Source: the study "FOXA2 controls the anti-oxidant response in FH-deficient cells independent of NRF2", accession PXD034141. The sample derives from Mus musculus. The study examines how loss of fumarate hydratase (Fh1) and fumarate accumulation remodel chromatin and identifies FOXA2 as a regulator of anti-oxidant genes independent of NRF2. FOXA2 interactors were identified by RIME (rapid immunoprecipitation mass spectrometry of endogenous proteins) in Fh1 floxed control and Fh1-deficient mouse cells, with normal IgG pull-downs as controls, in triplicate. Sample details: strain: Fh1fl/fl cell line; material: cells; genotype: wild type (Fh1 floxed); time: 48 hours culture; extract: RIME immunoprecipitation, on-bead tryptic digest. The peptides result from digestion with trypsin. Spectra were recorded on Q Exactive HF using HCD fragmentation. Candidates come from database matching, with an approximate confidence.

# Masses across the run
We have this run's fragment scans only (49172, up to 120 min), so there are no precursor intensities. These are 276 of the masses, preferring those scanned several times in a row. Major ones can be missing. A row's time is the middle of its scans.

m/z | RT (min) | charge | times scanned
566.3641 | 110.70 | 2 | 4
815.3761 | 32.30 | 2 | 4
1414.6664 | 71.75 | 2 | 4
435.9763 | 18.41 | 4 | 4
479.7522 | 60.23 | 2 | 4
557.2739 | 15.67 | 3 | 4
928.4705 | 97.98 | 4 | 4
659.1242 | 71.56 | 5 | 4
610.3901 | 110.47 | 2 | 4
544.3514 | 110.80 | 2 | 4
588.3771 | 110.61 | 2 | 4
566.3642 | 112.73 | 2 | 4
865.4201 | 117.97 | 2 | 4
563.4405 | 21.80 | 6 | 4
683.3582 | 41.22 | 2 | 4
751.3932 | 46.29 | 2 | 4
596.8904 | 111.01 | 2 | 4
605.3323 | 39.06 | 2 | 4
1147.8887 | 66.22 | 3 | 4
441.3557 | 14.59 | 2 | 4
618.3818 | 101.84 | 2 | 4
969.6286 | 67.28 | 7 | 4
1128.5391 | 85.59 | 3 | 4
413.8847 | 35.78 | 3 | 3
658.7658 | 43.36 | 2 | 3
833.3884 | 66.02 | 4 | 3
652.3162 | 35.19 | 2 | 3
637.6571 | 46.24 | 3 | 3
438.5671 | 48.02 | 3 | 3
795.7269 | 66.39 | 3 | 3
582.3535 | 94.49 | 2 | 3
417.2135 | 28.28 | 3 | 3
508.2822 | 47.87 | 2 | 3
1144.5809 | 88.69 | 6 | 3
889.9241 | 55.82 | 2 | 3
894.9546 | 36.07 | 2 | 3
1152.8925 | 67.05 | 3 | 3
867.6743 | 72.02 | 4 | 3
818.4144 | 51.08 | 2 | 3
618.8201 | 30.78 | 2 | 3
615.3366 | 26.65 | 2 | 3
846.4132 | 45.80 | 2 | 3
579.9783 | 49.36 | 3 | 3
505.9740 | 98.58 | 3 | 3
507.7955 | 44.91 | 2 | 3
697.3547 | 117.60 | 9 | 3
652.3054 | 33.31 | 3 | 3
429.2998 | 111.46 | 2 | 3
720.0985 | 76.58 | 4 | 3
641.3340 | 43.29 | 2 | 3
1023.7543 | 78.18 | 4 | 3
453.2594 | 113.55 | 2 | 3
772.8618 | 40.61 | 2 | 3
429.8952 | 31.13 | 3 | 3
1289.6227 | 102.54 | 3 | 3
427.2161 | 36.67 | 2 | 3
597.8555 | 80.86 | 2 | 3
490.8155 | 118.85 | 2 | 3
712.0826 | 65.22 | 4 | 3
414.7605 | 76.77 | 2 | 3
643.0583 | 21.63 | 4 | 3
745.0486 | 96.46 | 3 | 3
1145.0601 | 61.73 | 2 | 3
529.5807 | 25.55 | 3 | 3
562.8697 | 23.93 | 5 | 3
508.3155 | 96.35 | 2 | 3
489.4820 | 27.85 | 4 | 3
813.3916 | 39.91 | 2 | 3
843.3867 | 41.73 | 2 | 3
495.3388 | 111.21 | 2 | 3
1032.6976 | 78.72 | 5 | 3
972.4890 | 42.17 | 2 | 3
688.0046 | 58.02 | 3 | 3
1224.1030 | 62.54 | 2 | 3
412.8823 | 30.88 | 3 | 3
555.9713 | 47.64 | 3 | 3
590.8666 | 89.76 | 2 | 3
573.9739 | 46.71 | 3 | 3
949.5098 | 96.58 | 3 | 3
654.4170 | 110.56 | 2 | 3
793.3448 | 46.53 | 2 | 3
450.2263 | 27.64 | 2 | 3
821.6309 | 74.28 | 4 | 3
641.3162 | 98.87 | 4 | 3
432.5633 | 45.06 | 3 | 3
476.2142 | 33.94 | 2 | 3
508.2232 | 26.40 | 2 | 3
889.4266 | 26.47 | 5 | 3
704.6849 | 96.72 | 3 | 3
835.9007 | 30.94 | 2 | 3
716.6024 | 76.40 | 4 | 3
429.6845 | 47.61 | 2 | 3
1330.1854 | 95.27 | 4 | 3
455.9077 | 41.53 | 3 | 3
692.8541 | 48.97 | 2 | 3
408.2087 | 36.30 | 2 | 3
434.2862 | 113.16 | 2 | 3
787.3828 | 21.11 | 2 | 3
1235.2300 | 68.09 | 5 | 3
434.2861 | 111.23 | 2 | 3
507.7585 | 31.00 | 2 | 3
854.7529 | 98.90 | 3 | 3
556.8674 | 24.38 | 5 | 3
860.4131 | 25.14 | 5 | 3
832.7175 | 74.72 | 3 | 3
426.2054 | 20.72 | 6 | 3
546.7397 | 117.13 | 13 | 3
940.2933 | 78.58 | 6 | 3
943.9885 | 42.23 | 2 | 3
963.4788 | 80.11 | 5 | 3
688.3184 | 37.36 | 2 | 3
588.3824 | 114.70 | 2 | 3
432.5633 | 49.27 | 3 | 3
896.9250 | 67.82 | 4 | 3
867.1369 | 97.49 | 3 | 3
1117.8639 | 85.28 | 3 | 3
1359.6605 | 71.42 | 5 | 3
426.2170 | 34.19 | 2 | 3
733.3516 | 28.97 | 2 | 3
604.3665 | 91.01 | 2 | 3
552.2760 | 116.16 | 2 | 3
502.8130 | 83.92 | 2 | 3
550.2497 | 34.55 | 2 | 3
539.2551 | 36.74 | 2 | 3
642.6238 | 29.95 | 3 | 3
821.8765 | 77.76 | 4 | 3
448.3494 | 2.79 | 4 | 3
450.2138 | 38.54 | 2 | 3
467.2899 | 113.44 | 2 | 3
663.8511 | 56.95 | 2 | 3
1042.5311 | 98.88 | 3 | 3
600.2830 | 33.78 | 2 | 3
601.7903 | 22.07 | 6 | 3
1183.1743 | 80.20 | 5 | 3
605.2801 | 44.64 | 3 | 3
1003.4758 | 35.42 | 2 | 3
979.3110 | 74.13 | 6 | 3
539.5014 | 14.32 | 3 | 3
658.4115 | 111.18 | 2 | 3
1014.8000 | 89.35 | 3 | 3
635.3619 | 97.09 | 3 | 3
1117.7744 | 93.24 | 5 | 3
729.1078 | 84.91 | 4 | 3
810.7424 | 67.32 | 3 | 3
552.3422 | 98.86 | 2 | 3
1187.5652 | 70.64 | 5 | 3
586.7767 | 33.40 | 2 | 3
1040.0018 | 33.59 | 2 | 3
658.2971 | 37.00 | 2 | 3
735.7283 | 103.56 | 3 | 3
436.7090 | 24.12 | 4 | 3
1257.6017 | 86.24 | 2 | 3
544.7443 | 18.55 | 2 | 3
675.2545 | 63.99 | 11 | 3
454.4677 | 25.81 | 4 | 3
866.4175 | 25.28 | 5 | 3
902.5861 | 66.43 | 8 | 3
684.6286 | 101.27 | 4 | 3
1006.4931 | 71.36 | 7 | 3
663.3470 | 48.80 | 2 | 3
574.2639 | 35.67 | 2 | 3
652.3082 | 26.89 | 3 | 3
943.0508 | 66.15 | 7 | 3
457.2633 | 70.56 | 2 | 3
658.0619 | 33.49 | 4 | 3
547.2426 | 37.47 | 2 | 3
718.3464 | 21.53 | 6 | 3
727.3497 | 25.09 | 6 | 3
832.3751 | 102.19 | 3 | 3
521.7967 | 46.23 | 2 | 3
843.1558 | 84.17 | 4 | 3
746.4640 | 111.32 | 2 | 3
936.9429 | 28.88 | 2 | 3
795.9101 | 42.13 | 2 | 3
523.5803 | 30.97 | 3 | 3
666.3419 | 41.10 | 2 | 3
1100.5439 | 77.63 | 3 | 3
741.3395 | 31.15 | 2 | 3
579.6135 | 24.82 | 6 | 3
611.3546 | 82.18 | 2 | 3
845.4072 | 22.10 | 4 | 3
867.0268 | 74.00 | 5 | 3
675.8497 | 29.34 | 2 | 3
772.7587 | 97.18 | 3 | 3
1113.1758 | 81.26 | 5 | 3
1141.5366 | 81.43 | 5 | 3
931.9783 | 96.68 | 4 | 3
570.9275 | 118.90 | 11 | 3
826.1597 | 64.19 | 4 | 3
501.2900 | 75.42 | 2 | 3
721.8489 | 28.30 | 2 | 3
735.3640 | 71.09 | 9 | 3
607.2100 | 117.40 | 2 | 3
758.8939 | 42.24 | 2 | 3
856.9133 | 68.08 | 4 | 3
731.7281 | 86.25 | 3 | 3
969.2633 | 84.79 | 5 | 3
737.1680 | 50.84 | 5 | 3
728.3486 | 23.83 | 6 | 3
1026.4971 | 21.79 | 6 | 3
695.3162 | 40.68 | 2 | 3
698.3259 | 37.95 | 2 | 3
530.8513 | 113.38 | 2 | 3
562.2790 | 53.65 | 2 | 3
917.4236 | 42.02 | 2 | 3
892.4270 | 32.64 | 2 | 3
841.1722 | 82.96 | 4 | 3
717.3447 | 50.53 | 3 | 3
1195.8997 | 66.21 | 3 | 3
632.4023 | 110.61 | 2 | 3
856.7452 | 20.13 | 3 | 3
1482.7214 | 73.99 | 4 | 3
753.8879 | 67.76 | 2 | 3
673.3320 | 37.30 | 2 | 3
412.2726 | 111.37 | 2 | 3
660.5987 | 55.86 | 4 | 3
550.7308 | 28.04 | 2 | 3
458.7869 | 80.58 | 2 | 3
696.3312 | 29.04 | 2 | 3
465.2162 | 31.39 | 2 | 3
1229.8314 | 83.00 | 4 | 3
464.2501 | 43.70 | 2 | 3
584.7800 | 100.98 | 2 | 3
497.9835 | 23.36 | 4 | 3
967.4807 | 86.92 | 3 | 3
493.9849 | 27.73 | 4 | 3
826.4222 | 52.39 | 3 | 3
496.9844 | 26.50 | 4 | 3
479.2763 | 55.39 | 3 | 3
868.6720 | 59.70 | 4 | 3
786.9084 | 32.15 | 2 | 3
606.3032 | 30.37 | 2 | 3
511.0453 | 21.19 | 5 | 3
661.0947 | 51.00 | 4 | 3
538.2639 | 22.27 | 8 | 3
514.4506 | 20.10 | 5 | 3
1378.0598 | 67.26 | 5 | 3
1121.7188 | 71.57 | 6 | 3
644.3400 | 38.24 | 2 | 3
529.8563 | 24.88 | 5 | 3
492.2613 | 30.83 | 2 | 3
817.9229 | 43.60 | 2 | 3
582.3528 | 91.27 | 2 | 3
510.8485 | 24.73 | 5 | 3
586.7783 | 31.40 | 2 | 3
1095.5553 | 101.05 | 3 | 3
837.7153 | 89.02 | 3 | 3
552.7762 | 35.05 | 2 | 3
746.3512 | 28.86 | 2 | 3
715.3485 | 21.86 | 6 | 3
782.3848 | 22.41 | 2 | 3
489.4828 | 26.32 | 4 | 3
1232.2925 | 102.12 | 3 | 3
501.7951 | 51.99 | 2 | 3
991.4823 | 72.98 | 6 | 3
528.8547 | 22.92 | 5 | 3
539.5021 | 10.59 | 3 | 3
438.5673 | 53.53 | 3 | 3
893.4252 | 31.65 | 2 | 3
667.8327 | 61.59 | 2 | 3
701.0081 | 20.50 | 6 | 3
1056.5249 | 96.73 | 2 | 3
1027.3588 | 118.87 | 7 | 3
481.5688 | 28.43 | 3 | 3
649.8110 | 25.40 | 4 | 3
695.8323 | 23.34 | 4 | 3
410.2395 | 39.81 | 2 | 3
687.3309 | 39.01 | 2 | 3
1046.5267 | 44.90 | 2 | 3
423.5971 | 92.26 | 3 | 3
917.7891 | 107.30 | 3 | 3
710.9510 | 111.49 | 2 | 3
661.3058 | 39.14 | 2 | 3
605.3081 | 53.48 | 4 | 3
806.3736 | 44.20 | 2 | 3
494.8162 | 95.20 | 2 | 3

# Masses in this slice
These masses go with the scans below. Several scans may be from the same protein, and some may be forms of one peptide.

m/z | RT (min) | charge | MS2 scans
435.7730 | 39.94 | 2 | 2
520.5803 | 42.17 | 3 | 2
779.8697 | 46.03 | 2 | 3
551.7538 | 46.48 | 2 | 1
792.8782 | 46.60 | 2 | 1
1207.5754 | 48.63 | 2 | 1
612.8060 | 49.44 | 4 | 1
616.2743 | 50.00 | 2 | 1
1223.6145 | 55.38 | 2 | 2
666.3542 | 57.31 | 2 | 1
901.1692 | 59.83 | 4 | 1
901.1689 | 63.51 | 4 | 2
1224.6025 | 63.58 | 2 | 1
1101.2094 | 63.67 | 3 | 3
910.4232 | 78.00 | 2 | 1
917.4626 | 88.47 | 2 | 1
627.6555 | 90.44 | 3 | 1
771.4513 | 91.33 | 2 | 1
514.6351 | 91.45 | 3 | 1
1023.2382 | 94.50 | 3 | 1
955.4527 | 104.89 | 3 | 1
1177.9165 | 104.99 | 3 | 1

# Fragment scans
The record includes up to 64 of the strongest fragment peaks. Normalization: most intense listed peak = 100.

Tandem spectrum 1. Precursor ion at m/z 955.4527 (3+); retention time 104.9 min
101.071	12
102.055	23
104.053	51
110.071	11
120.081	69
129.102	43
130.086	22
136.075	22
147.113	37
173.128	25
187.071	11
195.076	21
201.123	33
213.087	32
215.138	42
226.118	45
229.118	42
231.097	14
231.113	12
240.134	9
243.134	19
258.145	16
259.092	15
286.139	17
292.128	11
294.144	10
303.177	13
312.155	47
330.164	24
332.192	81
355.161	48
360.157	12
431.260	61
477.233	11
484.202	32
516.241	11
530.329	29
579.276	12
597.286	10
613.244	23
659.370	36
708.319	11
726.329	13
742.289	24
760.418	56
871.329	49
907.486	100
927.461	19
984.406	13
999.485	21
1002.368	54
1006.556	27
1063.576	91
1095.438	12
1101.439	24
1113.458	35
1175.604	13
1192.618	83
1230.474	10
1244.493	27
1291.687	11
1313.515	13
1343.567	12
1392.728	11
Peptide: ELPQEEEEEMVETVEGVFTEVVGQK, probability 0.99
Explained peaks: Q immonium at 101.07, a1 at 102.06, M immonium at 104.05, F immonium at 120.08, y1-H2O at 129.10, y1-NH3 at 130.09, y1 at 147.11, TV-CO internal at 173.13, EG internal at 187.07, TV internal at 201.12, ET-H2O internal at 213.09, a2 at 215.14, PQ internal at 226.12, VE internal at 229.12, ET internal at 231.10, MV internal at 231.11, b2 at 243.13, y2-NH3 at 258.15, EE internal at 259.09, VEG internal at 286.14, VET-H2O internal at 312.16, VET internal at 330.16, y3 at 332.19, PQE internal at 355.16, EMV internal at 360.16, y4 at 431.26, VFTE internal at 477.23, PQEE internal at 484.20, y5 at 530.33, b5-H2O at 579.28, b5 at 597.29, PQEEE internal at 613.24, y6 at 659.37, b6-H2O at 708.32, b6 at 726.33, PQEEEE internal at 742.29, y7 at 760.42, y8 at 907.49, b8 at 984.41, y9 at 1006.56, y10 at 1063.58, b9-H2O at 1095.44, b9 at 1113.46, y11 at 1192.62, b10 at 1244.49, y12 at 1291.69, b11 at 1343.57, y13 at 1392.73

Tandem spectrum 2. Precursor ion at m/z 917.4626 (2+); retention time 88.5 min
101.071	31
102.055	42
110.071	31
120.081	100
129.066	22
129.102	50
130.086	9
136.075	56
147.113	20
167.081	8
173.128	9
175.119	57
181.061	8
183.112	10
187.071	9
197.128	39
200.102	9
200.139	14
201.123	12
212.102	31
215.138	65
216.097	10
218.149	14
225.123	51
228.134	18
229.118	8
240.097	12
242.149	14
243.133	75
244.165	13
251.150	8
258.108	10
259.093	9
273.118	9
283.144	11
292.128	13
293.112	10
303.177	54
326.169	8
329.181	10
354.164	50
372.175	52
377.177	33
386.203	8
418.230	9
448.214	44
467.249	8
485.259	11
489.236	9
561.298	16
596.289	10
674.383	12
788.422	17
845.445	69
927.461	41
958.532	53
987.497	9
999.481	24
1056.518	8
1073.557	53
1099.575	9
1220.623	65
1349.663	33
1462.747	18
Peptide: ELELEFDLGNLLASDR, probability 0.99
Explained peaks: a1 at 102.06, F immonium at 120.08, y1 at 175.12, NL-CO internal at 200.14, DL-CO internal at 201.12, a2 at 215.14, b2-H2O at 225.12, NL internal at 228.13, DL internal at 229.12, b2 at 243.13, y2-NH3 at 273.12, b3-H2O at 354.16, b3 at 372.18, y3 at 377.18, y4 at 448.21, b4-H2O at 467.25, b4 at 485.26, y5 at 561.30, b5-H2O at 596.29, y6 at 674.38, y7 at 788.42, y8 at 845.45, y9 at 958.53, y10 at 1073.56, y11 at 1220.62, y12 at 1349.66, y13 at 1462.75

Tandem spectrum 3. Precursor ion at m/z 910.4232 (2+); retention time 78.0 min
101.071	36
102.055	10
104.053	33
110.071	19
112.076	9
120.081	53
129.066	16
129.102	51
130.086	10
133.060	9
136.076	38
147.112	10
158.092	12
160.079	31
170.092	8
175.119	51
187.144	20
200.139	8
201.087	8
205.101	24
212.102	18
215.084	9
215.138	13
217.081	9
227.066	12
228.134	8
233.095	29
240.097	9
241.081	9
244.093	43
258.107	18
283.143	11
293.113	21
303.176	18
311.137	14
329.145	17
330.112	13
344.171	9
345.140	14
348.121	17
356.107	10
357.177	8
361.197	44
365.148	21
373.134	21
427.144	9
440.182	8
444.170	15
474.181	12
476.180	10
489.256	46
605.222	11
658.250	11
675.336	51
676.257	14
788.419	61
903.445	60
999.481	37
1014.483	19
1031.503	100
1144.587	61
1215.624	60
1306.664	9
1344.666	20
Peptide: MTDQEAIQDLWQWR, probability 0.99
Explained peaks: Q immonium at 101.07, E immonium at 102.06, M immonium at 104.05, y1-NH3 at 158.09, y1 at 175.12, EA internal at 201.09, a2 at 205.10, b2-H2O at 215.08, TD internal at 217.08, b2 at 233.10, QE-H2O internal at 240.10, DQ internal at 244.09, QE internal at 258.11, QEA-H2O internal at 311.14, QEA internal at 329.15, b3-H2O at 330.11, y2-NH3 at 344.17, TDQ internal at 345.14, b3 at 348.12, IQD internal at 357.18, y2 at 361.20, DQE internal at 373.13, DQEA internal at 444.17, TDQE internal at 474.18, b4 at 476.18, y3 at 489.26, b5 at 605.22, b6-H2O at 658.25, y4 at 675.34, b6 at 676.26, y5 at 788.42, y6 at 903.45, y7-NH3 at 1014.48, y7 at 1031.50, y8 at 1144.59, y9 at 1215.62, y10 at 1344.67

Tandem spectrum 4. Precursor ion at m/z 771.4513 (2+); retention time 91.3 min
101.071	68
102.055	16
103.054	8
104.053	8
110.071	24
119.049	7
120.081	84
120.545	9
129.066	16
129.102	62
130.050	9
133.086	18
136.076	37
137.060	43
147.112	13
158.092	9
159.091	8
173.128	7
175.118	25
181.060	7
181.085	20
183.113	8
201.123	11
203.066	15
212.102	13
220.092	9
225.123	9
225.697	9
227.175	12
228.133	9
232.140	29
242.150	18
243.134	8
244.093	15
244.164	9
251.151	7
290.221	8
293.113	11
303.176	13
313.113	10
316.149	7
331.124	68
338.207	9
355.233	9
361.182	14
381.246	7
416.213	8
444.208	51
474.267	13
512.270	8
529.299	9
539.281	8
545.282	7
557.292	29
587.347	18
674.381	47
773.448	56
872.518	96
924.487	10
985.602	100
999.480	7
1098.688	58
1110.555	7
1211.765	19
Peptide: SDQLLIVVSILEGR, probability 0.99
Explained peaks: Q immonium at 101.07, E immonium at 102.06, y1-NH3 at 158.09, SI-CO internal at 173.13, y1 at 175.12, SI-H2O internal at 183.11, SI internal at 201.12, b2 at 203.07, LE-H2O internal at 225.12, LL internal at 227.18, y2 at 232.14, QL internal at 242.15, LE internal at 243.13, DQ internal at 244.09, b3-H2O at 313.11, b3 at 331.12, QLL internal at 355.23, y3 at 361.18, a4 at 416.21, b4 at 444.21, y4 at 474.27, a5 at 529.30, b5-H2O at 539.28, b5 at 557.29, y5 at 587.35, y6 at 674.38, y7 at 773.45, y8 at 872.52, y9 at 985.60, y10 at 1098.69, y11 at 1211.77

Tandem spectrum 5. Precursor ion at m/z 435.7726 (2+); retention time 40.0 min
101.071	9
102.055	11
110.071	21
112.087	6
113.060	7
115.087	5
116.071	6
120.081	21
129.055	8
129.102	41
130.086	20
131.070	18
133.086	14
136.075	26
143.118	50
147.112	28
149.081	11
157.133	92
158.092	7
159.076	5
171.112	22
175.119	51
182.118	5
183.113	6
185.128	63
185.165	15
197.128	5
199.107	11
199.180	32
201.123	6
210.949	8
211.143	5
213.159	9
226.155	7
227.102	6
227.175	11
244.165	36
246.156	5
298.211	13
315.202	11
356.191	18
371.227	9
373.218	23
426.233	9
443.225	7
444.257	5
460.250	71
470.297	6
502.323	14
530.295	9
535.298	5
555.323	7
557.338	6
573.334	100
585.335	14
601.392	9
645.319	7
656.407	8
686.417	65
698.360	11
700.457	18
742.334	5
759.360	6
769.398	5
Peptide: ALILSPTR, probability 0.99
Explained peaks: R-NH3 immonium at 112.09, a2 at 157.13, y1-NH3 at 158.09, PT-CO internal at 171.11, y1 at 175.12, LS-H2O internal at 183.11, b2 at 185.13, PT internal at 199.11, LI-CO internal at 199.18, LS internal at 201.12, LI internal at 227.18, b3 at 298.21, y3-NH3 at 356.19, y3 at 373.22, y4-NH3 at 443.23, y4 at 460.25, y5-H2O at 555.32, y5 at 573.33, y6 at 686.42

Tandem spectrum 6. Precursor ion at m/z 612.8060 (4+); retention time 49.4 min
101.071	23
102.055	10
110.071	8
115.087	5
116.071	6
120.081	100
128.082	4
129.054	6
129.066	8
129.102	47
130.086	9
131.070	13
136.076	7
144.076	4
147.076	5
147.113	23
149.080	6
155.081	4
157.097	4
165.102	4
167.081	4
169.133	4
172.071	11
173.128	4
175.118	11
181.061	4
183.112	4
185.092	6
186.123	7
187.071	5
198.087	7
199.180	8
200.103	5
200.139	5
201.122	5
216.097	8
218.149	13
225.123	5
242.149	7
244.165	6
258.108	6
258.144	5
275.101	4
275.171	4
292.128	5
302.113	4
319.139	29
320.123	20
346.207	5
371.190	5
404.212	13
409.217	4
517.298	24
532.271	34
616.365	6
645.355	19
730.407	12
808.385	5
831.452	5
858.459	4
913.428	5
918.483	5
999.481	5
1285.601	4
Peptide: NGFIQ[+0.9840]SLKDDPSQSANVLGEAQK at M+1, probability 0.50 / NGFIQSLKDDPSQ[+0.9840]SANVLGEAQK at M+1, probability 0.35
Explained peaks, assuming the first: Q immonium at 101.07, E immonium at 102.06, F immonium at 120.08, y1-H2O at 129.10, y1-NH3 at 130.09, a2 at 144.08, y1 at 147.11, b2 at 172.07, GEA internal at 258.11, y2-NH3 at 258.14, y2 at 275.17, b3-NH3 at 302.11, b3 at 319.14, y3 at 346.21, LGEA internal at 371.19, y5 at 532.27, y6 at 645.36, y8 at 858.46, y19-H2O 2+ at 999.48, b12-H2O at 1285.60

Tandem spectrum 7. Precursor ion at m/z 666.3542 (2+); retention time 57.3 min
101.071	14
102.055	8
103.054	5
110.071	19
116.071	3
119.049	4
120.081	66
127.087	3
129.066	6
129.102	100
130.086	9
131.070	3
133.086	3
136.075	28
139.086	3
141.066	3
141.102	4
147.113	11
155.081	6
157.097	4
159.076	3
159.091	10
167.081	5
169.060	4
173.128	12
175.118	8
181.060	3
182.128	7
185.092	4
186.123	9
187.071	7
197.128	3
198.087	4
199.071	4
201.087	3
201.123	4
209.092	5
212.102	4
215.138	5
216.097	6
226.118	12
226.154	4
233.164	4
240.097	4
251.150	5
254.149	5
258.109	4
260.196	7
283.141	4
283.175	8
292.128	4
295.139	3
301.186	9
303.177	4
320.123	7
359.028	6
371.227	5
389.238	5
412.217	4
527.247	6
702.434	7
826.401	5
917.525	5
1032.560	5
Peptide: EGIDSQSLIELK, probability 0.90
Explained peaks: Q immonium at 101.07, a1 at 102.06, y1-H2O at 129.10, y1-NH3 at 130.09, y1 at 147.11, a2 at 159.08, b2-H2O at 169.06, b2 at 187.07, y2 at 260.20, y3-H2O at 371.23, y3 at 389.24, y6 at 702.43, y8 at 917.53, y9 at 1032.56

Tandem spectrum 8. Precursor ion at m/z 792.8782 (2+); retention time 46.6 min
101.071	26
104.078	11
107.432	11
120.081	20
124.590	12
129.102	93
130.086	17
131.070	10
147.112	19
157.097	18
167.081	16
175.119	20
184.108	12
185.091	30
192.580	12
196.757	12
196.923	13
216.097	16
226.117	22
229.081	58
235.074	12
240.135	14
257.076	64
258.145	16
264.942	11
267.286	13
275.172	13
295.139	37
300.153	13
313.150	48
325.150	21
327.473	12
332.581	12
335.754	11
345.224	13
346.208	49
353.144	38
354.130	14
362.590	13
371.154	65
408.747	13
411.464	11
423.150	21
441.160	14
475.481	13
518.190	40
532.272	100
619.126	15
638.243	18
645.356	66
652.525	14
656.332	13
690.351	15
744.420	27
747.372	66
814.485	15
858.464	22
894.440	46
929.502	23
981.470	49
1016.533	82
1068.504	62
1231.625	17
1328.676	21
Peptide: [+26.0157]-DDPSQSANVLGEAQK, probability 0.90
Explained peaks: Q immonium at 101.07, y1-H2O at 129.10, y1-NH3 at 130.09, y1 at 147.11, a2 at 229.08, b2 at 257.08, y2-NH3 at 258.15, y2 at 275.17, PSQ-H2O internal at 295.14, LGE internal at 300.15, PSQ internal at 313.15, y3 at 346.21, b3 at 354.13, b4-H2O at 423.15, b4 at 441.16, y5 at 532.27, b6-H2O at 638.24, y6 at 645.36, y13-NH3 2+ at 656.33, y7 at 744.42, y8 at 858.46, y9 at 929.50, y10 at 1016.53, y12 at 1231.63, y13 at 1328.68

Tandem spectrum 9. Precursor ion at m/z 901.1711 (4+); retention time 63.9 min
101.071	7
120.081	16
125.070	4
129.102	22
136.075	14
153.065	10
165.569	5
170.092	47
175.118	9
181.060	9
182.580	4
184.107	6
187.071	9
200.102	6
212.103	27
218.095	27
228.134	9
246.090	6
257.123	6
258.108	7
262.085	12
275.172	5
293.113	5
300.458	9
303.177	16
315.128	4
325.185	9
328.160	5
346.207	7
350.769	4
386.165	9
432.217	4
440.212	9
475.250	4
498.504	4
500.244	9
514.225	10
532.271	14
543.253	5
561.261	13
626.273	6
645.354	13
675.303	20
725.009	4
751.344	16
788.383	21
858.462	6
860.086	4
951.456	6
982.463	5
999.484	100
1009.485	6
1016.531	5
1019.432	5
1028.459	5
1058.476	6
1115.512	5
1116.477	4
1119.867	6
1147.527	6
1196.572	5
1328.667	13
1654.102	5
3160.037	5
Peptide: ADAQQN[+0.9840]KFN[+0.9840]KDQQSAFYEILNM[+15.9949]PNLNEEQR, probability 0.60 / ADAQQNKFN[+0.9840]KDQQSAFYEILNM[+15.9949]PNLNEEQR at M+1, probability 0.05 / ADAQQN[+0.9840]KFNKDQQSAFYEILNM[+15.9949]PNLNEEQR at M+1, probability 0.05
Either deamidation, or the instrument picked a heavier isotope.
Explained peaks, assuming the first: Q immonium at 101.07, F immonium at 120.08, Y immonium at 136.08, y1 at 175.12, PN-CO internal at 184.11, b2 at 187.07, AQ internal at 200.10, PN internal at 212.10, LN internal at 228.13, QQ internal at 257.12, b3 at 258.11, NM[+15.9949] internal at 262.09, YE internal at 293.11, y2 at 303.18, DAQ internal at 315.13, PNL internal at 325.19, AQQ internal at 328.16, b4 at 386.17, y3 at 432.22, y8 2+ at 500.24, b5 at 514.23, y4-H2O at 543.25, y4 at 561.26, y5 at 675.30, y6 at 788.38, y8-NH3 at 982.46, y8 at 999.48, b9 at 1019.43, b18 2+ at 1058.48, y27 3+ at 1115.51, b10 at 1147.53

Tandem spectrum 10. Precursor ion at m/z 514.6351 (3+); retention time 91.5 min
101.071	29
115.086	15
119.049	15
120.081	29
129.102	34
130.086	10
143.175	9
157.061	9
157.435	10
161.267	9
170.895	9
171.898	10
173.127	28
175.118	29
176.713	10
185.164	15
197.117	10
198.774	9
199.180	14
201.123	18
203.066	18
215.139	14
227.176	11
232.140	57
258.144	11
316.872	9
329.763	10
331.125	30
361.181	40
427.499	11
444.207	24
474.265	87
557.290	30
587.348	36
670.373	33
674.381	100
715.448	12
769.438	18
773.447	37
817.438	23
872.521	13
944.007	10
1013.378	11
The same neutral mass as scan 4, in a different charge state and at about the same time. The peaks in common include that scan's y1, y2, y3, y4, y5, y6, y7 and y8.
Peptide: SDQLLIVVSILEGR, probability 0.99
Explained peaks: Q immonium at 101.07, SI-CO internal at 173.13, y1 at 175.12, LL-CO internal at 199.18, SI internal at 201.12, b2 at 203.07, LL internal at 227.18, y2 at 232.14, b3 at 331.13, y3 at 361.18, b4 at 444.21, y4 at 474.27, b5 at 557.29, y5 at 587.35, b6 at 670.37, y6 at 674.38, b7 at 769.44, y7 at 773.45, y8 at 872.52

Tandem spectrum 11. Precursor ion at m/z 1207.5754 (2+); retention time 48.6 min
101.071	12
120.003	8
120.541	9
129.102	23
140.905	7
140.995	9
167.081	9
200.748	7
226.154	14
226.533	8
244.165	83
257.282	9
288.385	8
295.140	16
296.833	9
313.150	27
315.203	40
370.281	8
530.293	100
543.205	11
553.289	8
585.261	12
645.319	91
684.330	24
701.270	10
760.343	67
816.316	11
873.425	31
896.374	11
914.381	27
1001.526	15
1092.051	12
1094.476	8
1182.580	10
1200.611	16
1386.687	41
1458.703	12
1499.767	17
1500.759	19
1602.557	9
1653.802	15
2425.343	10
Peptide: DDPSQSANVLGEAQKLN[+0.9840]DSQAPK at M+1, probability 0.90
Explained peaks: Q immonium at 101.07, y1-H2O at 129.10, y2-H2O at 226.15, y2 at 244.17, PSQ-H2O internal at 295.14, PSQ internal at 313.15, y3 at 315.20, y5 at 530.29, b5 at 543.21, PSQSAN internal at 585.26, y6 at 645.32, b7 at 701.27, y7 at 760.34, y8 at 873.43, b9-H2O at 896.37, b9 at 914.38, y9 at 1001.53, y21 2+ at 1092.05, y11 at 1200.61, y13 at 1386.69, y14 at 1499.77, y14 isotope at 1500.76, b16 at 1653.80

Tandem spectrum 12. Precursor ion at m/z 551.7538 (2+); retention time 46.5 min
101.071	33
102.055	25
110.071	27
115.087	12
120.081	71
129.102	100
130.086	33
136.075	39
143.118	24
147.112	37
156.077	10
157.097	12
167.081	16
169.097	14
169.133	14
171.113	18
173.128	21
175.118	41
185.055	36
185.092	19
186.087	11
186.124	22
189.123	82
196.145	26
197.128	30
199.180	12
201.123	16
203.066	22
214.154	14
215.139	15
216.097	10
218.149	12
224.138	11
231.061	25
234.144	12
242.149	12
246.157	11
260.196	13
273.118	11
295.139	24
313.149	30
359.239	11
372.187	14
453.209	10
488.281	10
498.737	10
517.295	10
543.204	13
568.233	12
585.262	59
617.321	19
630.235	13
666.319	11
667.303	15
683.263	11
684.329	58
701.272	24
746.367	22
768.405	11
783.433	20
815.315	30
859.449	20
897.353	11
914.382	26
Peptide: DDPSQSANVLG, probability 0.99
Explained peaks: Q immonium at 101.07, y2-H2O at 171.11, y2 at 189.12, a2 at 203.07, b2 at 231.06, b5 at 543.20, b6 at 630.24, b7-H2O at 683.26, b7 at 701.27, b8 at 815.32, b9-NH3 at 897.35, b9 at 914.38

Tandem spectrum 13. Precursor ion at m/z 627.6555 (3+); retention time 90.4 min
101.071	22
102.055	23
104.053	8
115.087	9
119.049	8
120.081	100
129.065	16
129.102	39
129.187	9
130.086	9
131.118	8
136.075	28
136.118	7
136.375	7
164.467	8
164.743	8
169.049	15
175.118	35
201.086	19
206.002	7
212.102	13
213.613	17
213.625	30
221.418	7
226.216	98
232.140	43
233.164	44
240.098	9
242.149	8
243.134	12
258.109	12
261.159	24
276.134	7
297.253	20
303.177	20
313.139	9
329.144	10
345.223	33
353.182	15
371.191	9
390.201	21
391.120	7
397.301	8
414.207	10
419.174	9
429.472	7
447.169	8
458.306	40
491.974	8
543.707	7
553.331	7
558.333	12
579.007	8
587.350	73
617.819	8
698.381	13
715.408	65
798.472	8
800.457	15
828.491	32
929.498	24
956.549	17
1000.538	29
Peptide: LFEMGFAEQLQEIIGR, probability 0.99
Explained peaks: Q immonium at 101.07, E immonium at 102.06, M immonium at 104.05, F immonium at 120.08, y1 at 175.12, AE internal at 201.09, y2 at 232.14, a2 at 233.16, EQ-H2O internal at 240.10, QL internal at 242.15, EI internal at 243.13, EQ internal at 258.11, b2 at 261.16, GFA internal at 276.13, AEQ internal at 329.14, y3 at 345.22, EQL-H2O internal at 353.18, EQL internal at 371.19, b3 at 390.20, y4 at 458.31, y5 at 587.35, y6-NH3 at 698.38, y6 at 715.41, y7 at 828.49, y8 at 956.55

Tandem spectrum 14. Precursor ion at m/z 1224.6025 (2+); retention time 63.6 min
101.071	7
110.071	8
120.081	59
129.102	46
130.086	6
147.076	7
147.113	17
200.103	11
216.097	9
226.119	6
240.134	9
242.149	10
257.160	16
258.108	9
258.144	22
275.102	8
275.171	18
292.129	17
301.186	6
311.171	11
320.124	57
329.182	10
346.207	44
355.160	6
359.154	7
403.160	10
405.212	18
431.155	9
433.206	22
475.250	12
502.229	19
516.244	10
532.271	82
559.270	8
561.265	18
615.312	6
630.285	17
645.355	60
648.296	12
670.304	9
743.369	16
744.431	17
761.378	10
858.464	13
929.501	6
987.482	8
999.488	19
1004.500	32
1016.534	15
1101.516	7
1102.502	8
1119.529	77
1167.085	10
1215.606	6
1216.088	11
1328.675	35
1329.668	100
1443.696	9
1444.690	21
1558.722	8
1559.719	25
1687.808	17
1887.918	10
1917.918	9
Against scan 8, this peptide measures about 863.45 Da heavier. Recurring here: scan 8's y1, y2, y3, y5, y6, y8, y9 and y10.
Peptide: N[+0.9840]GFIQSLKDDPSQ[+0.9840]SANVLGEAQK, probability 0.98
Explained peaks: Q immonium at 101.07, F immonium at 120.08, y1-H2O at 129.10, y1-NH3 at 130.09, y1 at 147.11, AQ internal at 200.10, QS internal at 216.10, IQ internal at 242.15, y2-H2O at 257.16, GEA internal at 258.11, y2-NH3 at 258.14, y2 at 275.17, a3 at 292.13, b3 at 320.12, y3-NH3 at 329.18, y3 at 346.21, KDD internal at 359.15, a4 at 405.21, b4 at 433.21, y4 at 475.25, y5 at 532.27, b5 at 561.27, b6-H2O at 630.29, y6 at 645.36, b6 at 648.30, b7-H2O at 743.37, b7 at 761.38, y8 at 858.46, y9 at 929.50, b19 2+ at 987.48, y19-H2O 2+ at 999.49, b9 at 1004.50, y10 at 1016.53, b10-H2O at 1101.52, b10-NH3 at 1102.50, b10 at 1119.53, y22 2+ at 1167.09, parent-NH3 2+ at 1216.09, y13 at 1329.67, y14 at 1444.69, y15 at 1559.72, y16 at 1687.81, y18 at 1887.92

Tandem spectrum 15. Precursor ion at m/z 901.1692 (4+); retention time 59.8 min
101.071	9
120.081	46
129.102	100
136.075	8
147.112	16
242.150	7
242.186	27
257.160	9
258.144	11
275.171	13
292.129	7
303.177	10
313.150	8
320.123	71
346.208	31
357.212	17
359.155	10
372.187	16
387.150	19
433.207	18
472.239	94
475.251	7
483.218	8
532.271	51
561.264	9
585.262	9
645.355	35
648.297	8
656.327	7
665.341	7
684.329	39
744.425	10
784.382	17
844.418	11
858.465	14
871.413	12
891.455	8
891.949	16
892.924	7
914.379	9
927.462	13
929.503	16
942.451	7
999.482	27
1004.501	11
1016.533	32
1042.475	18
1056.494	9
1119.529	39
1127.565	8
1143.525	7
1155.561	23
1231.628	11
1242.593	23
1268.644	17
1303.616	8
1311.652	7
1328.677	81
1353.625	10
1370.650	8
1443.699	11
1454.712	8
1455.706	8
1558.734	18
Peptide: no reliable match

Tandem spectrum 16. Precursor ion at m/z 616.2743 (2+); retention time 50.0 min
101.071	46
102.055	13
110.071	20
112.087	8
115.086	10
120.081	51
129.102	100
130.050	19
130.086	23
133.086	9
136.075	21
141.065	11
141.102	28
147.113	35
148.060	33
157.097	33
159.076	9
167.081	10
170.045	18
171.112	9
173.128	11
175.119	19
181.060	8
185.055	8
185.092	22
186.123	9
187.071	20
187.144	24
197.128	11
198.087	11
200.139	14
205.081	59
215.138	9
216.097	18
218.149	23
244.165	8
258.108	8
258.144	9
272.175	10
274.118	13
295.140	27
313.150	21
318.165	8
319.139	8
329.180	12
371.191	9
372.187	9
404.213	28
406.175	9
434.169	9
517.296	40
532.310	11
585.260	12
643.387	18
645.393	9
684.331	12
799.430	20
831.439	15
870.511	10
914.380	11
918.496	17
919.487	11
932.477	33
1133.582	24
Peptide: DDPSQSANVLGE, probability 0.65
Explained peaks: Q immonium at 101.07, E immonium at 102.06, y1-H2O at 130.05, y1 at 148.06, y2-H2O at 187.07, y2 at 205.08, y3 at 318.17, b9 at 914.38

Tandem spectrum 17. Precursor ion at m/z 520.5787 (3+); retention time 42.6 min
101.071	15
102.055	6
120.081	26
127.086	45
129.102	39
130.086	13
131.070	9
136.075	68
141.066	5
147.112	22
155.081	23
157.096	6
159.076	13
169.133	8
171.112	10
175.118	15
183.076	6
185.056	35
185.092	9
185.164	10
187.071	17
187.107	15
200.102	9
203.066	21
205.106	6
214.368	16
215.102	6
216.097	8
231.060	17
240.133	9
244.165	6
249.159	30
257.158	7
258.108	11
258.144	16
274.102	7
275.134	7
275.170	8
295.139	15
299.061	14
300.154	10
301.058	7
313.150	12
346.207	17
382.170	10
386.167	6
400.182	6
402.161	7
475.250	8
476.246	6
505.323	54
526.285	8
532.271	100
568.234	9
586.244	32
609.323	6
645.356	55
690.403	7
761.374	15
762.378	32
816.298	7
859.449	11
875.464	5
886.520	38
Relative to scan 14, this peptide measures about 888.48 Da lighter. Recurring here: that scan's y1, y2, y3, y4, y5 and y6.
Peptide: DDPSQSAN[+0.9840]VLGEAQK, probability 0.95
Explained peaks: Q immonium at 101.07, E immonium at 102.06, y1-H2O at 129.10, y1-NH3 at 130.09, y1 at 147.11, a2 at 203.07, b2 at 231.06, y2-H2O at 257.16, GEA internal at 258.11, y2-NH3 at 258.14, SAN[+0.9840] internal at 274.10, y2 at 275.17, PSQ-H2O internal at 295.14, LGE internal at 300.15, PSQ internal at 313.15, y3 at 346.21, GEAQ internal at 386.17, PSQS internal at 400.18, QSAN[+0.9840] internal at 402.16, y4 at 475.25, y5 at 532.27, PSQSAN[+0.9840] internal at 586.24, y6 at 645.36, b8 at 816.30, y8 at 859.45

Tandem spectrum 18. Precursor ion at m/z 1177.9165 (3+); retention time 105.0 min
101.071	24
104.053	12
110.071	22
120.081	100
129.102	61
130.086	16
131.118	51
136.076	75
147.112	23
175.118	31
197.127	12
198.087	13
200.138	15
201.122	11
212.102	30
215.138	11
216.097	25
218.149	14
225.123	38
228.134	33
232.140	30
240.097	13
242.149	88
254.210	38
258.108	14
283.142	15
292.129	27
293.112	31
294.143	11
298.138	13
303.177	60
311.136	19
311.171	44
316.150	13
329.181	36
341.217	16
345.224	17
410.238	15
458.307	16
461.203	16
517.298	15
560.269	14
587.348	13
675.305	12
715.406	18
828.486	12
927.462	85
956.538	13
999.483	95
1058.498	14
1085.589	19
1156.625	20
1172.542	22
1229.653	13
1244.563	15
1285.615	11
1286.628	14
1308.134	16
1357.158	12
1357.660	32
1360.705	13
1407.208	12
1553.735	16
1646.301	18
Relative to scan 13, the neutral mass is about 1650.78 Da heavier. Shared peaks include that scan's y1, y2, y3, y4, y5, y6, y7 and y8.
Peptide: LQSVEYVVFDEADRLFEMGFAEQLQEIIGR, probability 0.90
Explained peaks: Q immonium at 101.07, M immonium at 104.05, F immonium at 120.08, Y immonium at 136.08, y1 at 175.12, b2-NH3 at 225.12, y2 at 232.14, b2 at 242.15, SVE-H2O internal at 298.14, b3-H2O at 311.17, SVE internal at 316.15, b3 at 329.18, y3 at 345.22, b4-H2O at 410.24, y4 at 458.31, y5 at 587.35, y6 at 715.41, y7 at 828.49, y8 at 956.54, y9 at 1085.59, y10 at 1156.63, y23 2+ at 1357.16, y23 2+ isotope at 1357.66, y12 at 1360.71

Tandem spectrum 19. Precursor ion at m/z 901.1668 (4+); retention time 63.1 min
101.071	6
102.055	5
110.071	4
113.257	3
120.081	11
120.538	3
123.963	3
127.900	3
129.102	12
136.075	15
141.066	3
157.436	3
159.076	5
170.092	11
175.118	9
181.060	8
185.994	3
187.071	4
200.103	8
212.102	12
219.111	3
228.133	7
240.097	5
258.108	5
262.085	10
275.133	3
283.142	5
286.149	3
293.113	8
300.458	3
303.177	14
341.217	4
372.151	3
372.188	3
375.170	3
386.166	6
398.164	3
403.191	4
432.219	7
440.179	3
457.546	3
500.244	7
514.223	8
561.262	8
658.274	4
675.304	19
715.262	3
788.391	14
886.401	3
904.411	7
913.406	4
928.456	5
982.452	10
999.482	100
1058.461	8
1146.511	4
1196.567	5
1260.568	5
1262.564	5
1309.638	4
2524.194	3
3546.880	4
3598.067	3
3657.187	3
Peptide: ADAQQN[+0.9840]KFN[+0.9840]KDQQSAFYEILNM[+15.9949]PNLNEEQR, probability 0.75
Explained peaks: Q immonium at 101.07, E immonium at 102.06, F immonium at 120.08, Y immonium at 136.08, a2 at 159.08, y1 at 175.12, b2 at 187.07, AQ internal at 200.10, PN internal at 212.10, AF internal at 219.11, LN internal at 228.13, b3-H2O at 240.10, b3 at 258.11, NM[+15.9949] internal at 262.09, y2-NH3 at 286.15, YE internal at 293.11, y2 at 303.18, ILN internal at 341.22, QQN[+0.9840] internal at 372.15, QN[+0.9840]K internal at 372.19, LNM[+15.9949] internal at 375.17, b4 at 386.17, y3 at 432.22, FYE internal at 440.18, y8 2+ at 500.24, b5 at 514.22, y4 at 561.26, y5-NH3 at 658.27, y5 at 675.30, y6 at 788.39, b8-H2O at 886.40, b8 at 904.41, y8-NH3 at 982.45, y8 at 999.48, b18 2+ at 1058.46, y9 at 1146.51, y10-CH4SO at 1196.57, y10 at 1260.57, b11 at 1262.56, y11-CH4SO at 1309.64

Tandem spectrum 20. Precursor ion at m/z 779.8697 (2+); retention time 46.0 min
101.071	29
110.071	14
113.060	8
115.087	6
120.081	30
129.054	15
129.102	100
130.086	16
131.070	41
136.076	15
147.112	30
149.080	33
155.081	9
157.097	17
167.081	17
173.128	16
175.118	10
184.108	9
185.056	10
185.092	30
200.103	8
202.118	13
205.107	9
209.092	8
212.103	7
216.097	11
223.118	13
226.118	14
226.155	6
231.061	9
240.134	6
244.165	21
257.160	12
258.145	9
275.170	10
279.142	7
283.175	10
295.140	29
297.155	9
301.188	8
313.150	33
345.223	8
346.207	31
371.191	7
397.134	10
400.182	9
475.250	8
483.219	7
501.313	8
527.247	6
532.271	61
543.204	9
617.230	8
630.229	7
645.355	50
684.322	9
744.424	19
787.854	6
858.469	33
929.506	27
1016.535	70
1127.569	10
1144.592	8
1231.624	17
Against scan 17, this peptide measures about 0.99 Da lighter. Shared peaks include that scan's b2, y1, y2, y3, y4, y5 and y6. Shifted by that mass: that scan's y8 to 858.47.
Peptide: DDPSQSANVLGEAQK, probability 0.99
Explained peaks: Q immonium at 101.07, y1-H2O at 129.10, y1-NH3 at 130.09, y1 at 147.11, b2 at 231.06, y2-H2O at 257.16, y2-NH3 at 258.15, y2 at 275.17, PSQ-H2O internal at 295.14, PSQ internal at 313.15, y3 at 346.21, LGEA internal at 371.19, b4-H2O at 397.13, PSQS internal at 400.18, y4 at 475.25, y5 at 532.27, b5 at 543.20, b6 at 630.23, y6 at 645.36, y7 at 744.42, y8 at 858.47, y9 at 929.51, y10 at 1016.54, y11-NH3 at 1127.57, y11 at 1144.59, y12 at 1231.62

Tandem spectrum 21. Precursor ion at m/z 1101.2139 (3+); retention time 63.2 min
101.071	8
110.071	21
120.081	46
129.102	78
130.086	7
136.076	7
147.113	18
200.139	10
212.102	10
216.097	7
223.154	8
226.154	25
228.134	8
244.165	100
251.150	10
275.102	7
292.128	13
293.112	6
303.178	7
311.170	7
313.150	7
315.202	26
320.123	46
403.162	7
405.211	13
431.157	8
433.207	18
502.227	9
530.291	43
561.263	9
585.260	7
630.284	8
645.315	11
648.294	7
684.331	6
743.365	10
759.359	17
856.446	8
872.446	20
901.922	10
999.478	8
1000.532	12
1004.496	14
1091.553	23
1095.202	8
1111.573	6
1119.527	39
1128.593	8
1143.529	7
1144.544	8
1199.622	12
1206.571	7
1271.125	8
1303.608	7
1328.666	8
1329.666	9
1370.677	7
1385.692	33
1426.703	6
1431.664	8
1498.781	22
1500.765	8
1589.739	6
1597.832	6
Peptide: N[+0.9840]GFIQSLKDDPSQSANVLGEAQKLNDSQAPK at M+1, probability 0.90
Explained peaks: Q immonium at 101.07, F immonium at 120.08, y1-H2O at 129.10, y1-NH3 at 130.09, y1 at 147.11, LN-CO internal at 200.14, QS internal at 216.10, y2-H2O at 226.15, LN internal at 228.13, y2 at 244.17, a3 at 292.13, PSQ internal at 313.15, y3 at 315.20, b3 at 320.12, a4 at 405.21, b4 at 433.21, y5 at 530.29, b5 at 561.26, PSQSAN internal at 585.26, b6-H2O at 630.28, y6 at 645.32, b6 at 648.29, b7-H2O at 743.37, y7 at 759.36, y16 2+ at 856.45, y8 at 872.45, b17 2+ at 901.92, y9 at 1000.53, b9 at 1004.50, y21 2+ at 1091.55, parent-NH3 3+ at 1095.20, y10-NH3 at 1111.57, b10 at 1119.53, y10 at 1128.59, y11 at 1199.62, y23 2+ at 1206.57, b12 at 1303.61, y12 at 1328.67, y12 isotope at 1329.67, y26 2+ at 1370.68, y13 at 1385.69, b13 at 1431.66, y14 at 1498.78, b15 at 1589.74, y15 at 1597.83

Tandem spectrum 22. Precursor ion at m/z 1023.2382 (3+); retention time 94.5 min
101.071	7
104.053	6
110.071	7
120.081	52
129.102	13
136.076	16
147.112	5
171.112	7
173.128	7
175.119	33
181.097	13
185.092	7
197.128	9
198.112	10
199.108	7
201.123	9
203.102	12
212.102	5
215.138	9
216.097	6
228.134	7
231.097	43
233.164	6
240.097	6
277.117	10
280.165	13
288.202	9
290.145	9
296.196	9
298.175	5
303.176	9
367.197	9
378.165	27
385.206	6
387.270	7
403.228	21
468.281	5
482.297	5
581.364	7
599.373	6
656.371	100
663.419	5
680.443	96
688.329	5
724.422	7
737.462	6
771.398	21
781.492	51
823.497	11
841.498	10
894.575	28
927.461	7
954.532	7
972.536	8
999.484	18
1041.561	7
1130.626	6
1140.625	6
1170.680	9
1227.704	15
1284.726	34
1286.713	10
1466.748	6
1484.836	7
Peptide: VTLATLK[+114.0317]MSVQPTVSLGGFEITPPVVLR, probability 0.90
Explained peaks: Q immonium at 101.07, M immonium at 104.05, F immonium at 120.08, LG internal at 171.11, a2 at 173.13, y1 at 175.12, PT-H2O internal at 181.10, PV internal at 197.13, PT internal at 199.11, b2 at 201.12, TL internal at 215.14, VQ internal at 228.13, FE internal at 277.12, PTV-H2O internal at 280.17, y2 at 288.20, b3-H2O at 296.20, PTV internal at 298.18, PTVS internal at 385.21, y3 at 387.27, b5-H2O at 468.28, b6-H2O at 581.36, b6 at 599.37, y6-NH3 at 663.42, y6 at 680.44, y7 at 781.49, b7-H2O at 823.50, b7 at 841.50, y8 at 894.58, b8-H2O at 954.53, b8 at 972.54, b9-H2O at 1041.56, b10-H2O at 1140.63, y10 at 1170.68, y11 at 1227.70, y12 at 1284.73, y14 at 1484.84

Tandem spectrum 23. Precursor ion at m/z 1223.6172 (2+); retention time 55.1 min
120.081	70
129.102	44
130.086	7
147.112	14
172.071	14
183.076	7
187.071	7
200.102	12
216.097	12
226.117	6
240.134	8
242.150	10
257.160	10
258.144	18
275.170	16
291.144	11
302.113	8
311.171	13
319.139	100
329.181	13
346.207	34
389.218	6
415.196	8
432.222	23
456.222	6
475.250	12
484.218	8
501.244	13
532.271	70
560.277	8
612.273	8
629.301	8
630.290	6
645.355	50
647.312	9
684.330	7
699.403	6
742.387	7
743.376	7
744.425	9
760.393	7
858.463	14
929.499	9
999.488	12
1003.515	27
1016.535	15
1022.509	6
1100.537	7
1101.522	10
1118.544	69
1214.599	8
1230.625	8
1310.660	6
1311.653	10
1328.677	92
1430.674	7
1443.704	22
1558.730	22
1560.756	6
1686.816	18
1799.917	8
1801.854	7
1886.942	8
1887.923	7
Relative to scan 14, this peptide measures about 1.97 Da lighter. The peaks in common include that scan's y2, y3, y4, y5, y6, y8, y9 and y10.
Peptide: NGFIQSLKDDPSQSANVLGEAQK, probability 0.99
Explained peaks: F immonium at 120.08, y1-H2O at 129.10, y1-NH3 at 130.09, y1 at 147.11, b2 at 172.07, GE internal at 187.07, AQ internal at 200.10, QS internal at 216.10, IQ internal at 242.15, y2-H2O at 257.16, y2-NH3 at 258.14, y2 at 275.17, a3 at 291.14, b3-NH3 at 302.11, b3 at 319.14, y3-NH3 at 329.18, y3 at 346.21, FIQ internal at 389.22, b4-NH3 at 415.20, b4 at 432.22, y4 at 475.25, y5 at 532.27, b5 at 560.28, b6-H2O at 629.30, b6-NH3 at 630.29, y6 at 645.36, b6 at 647.31, b7-H2O at 742.39, b7-NH3 at 743.38, y7 at 744.43, b7 at 760.39, y8 at 858.46, y9 at 929.50, y19-NH3 2+ at 999.49, b9 at 1003.52, y10 at 1016.54, b10-H2O at 1100.54, b10-NH3 at 1101.52, b10 at 1118.54, parent-H2O 2+ at 1214.60, y13-H2O at 1310.66, y13-NH3 at 1311.65, y13 at 1328.68, b13 at 1430.67, y14 at 1443.70, y15 at 1558.73, y16 at 1686.82, y17 at 1799.92, b17 at 1801.85, y18 at 1886.94

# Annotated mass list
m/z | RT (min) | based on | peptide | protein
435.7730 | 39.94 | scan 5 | ALILSPTR | Ddx54
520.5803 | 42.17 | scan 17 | DDPSQSAN[+0.9840]VLGEAQK | spa of Staphylococcus aureus, a contaminant
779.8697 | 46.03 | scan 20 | DDPSQSANVLGEAQK | spa of Staphylococcus aureus, a contaminant
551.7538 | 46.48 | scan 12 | DDPSQSANVLG | spa of Staphylococcus aureus, a contaminant
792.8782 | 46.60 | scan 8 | [+26.0157]-DDPSQSANVLGEAQK | spa of Staphylococcus aureus, a contaminant
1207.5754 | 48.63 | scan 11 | DDPSQSANVLGEAQKLN[+0.9840]DSQAPK at M+1 | spa of Staphylococcus aureus, a contaminant
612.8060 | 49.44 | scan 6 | NGFIQ[+0.9840]SLKDDPSQSANVLGEAQK at M+1 (uncertain) | spa of Staphylococcus aureus, a contaminant
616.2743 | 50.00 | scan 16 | DDPSQSANVLGE (uncertain) | spa of Staphylococcus aureus, a contaminant, if the peptide is right
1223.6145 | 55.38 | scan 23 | NGFIQSLKDDPSQSANVLGEAQK | spa of Staphylococcus aureus, a contaminant
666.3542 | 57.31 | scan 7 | EGIDSQSLIELK | Cep120
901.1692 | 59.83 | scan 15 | unlabelled | -
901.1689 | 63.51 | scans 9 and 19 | ADAQQN[+0.9840]KFN[+0.9840]KDQQSAFYEILNM[+15.9949]PNLNEEQR (uncertain) | spa of Staphylococcus aureus, a contaminant, if the peptide is right
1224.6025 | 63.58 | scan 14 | N[+0.9840]GFIQSLKDDPSQ[+0.9840]SANVLGEAQK | spa of Staphylococcus aureus, a contaminant
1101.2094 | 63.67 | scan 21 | N[+0.9840]GFIQSLKDDPSQSANVLGEAQKLNDSQAPK at M+1 | spa of Staphylococcus aureus, a contaminant
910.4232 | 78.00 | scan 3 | MTDQEAIQDLWQWR | Npm1
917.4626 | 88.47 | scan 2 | ELELEFDLGNLLASDR | Rrs1
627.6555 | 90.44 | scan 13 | LFEMGFAEQLQEIIGR | Ddx54
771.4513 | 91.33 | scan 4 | SDQLLIVVSILEGR | Cep120
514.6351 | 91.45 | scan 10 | SDQLLIVVSILEGR | Cep120
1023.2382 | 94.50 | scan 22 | VTLATLK[+114.0317]MSVQPTVSLGGFEITPPVVLR | Npm1
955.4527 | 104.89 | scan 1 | ELPQEEEEEMVETVEGVFTEVVGQK | Ddx54
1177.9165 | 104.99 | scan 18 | LQSVEYVVFDEADRLFEMGFAEQLQEIIGR | Ddx54

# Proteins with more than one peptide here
- Scans 1, 5, 13 and 18: 4 peptides of ATP-dependent RNA helicase DDX54 (Ddx54, Q8K4L0). These scans cover residues 168-175, 237-266 and 624-648 of its 874 residues.
- Scans 3 and 22: 2 peptides of Nucleophosmin (Npm1, Q61937). These scans cover residues 74-101 and 276-289 of its 292 residues.
- Scans 4, 7 and 10: 2 peptides of Centrosomal protein of 120 kDa (Cep120, Q7TSG1). These scans cover residues 5-18 and 341-352 of its 988 residues.
- Scans 6, 8, 11, 12, 14, 17, 20, 21 and 23: 5 peptides of Immunoglobulin G-binding protein A (spa, P38507, Staphylococcus aureus), a common contaminant. These scans cover residues 62-92 of its 508 residues. Scans 9, 16 and 19 may belong here too.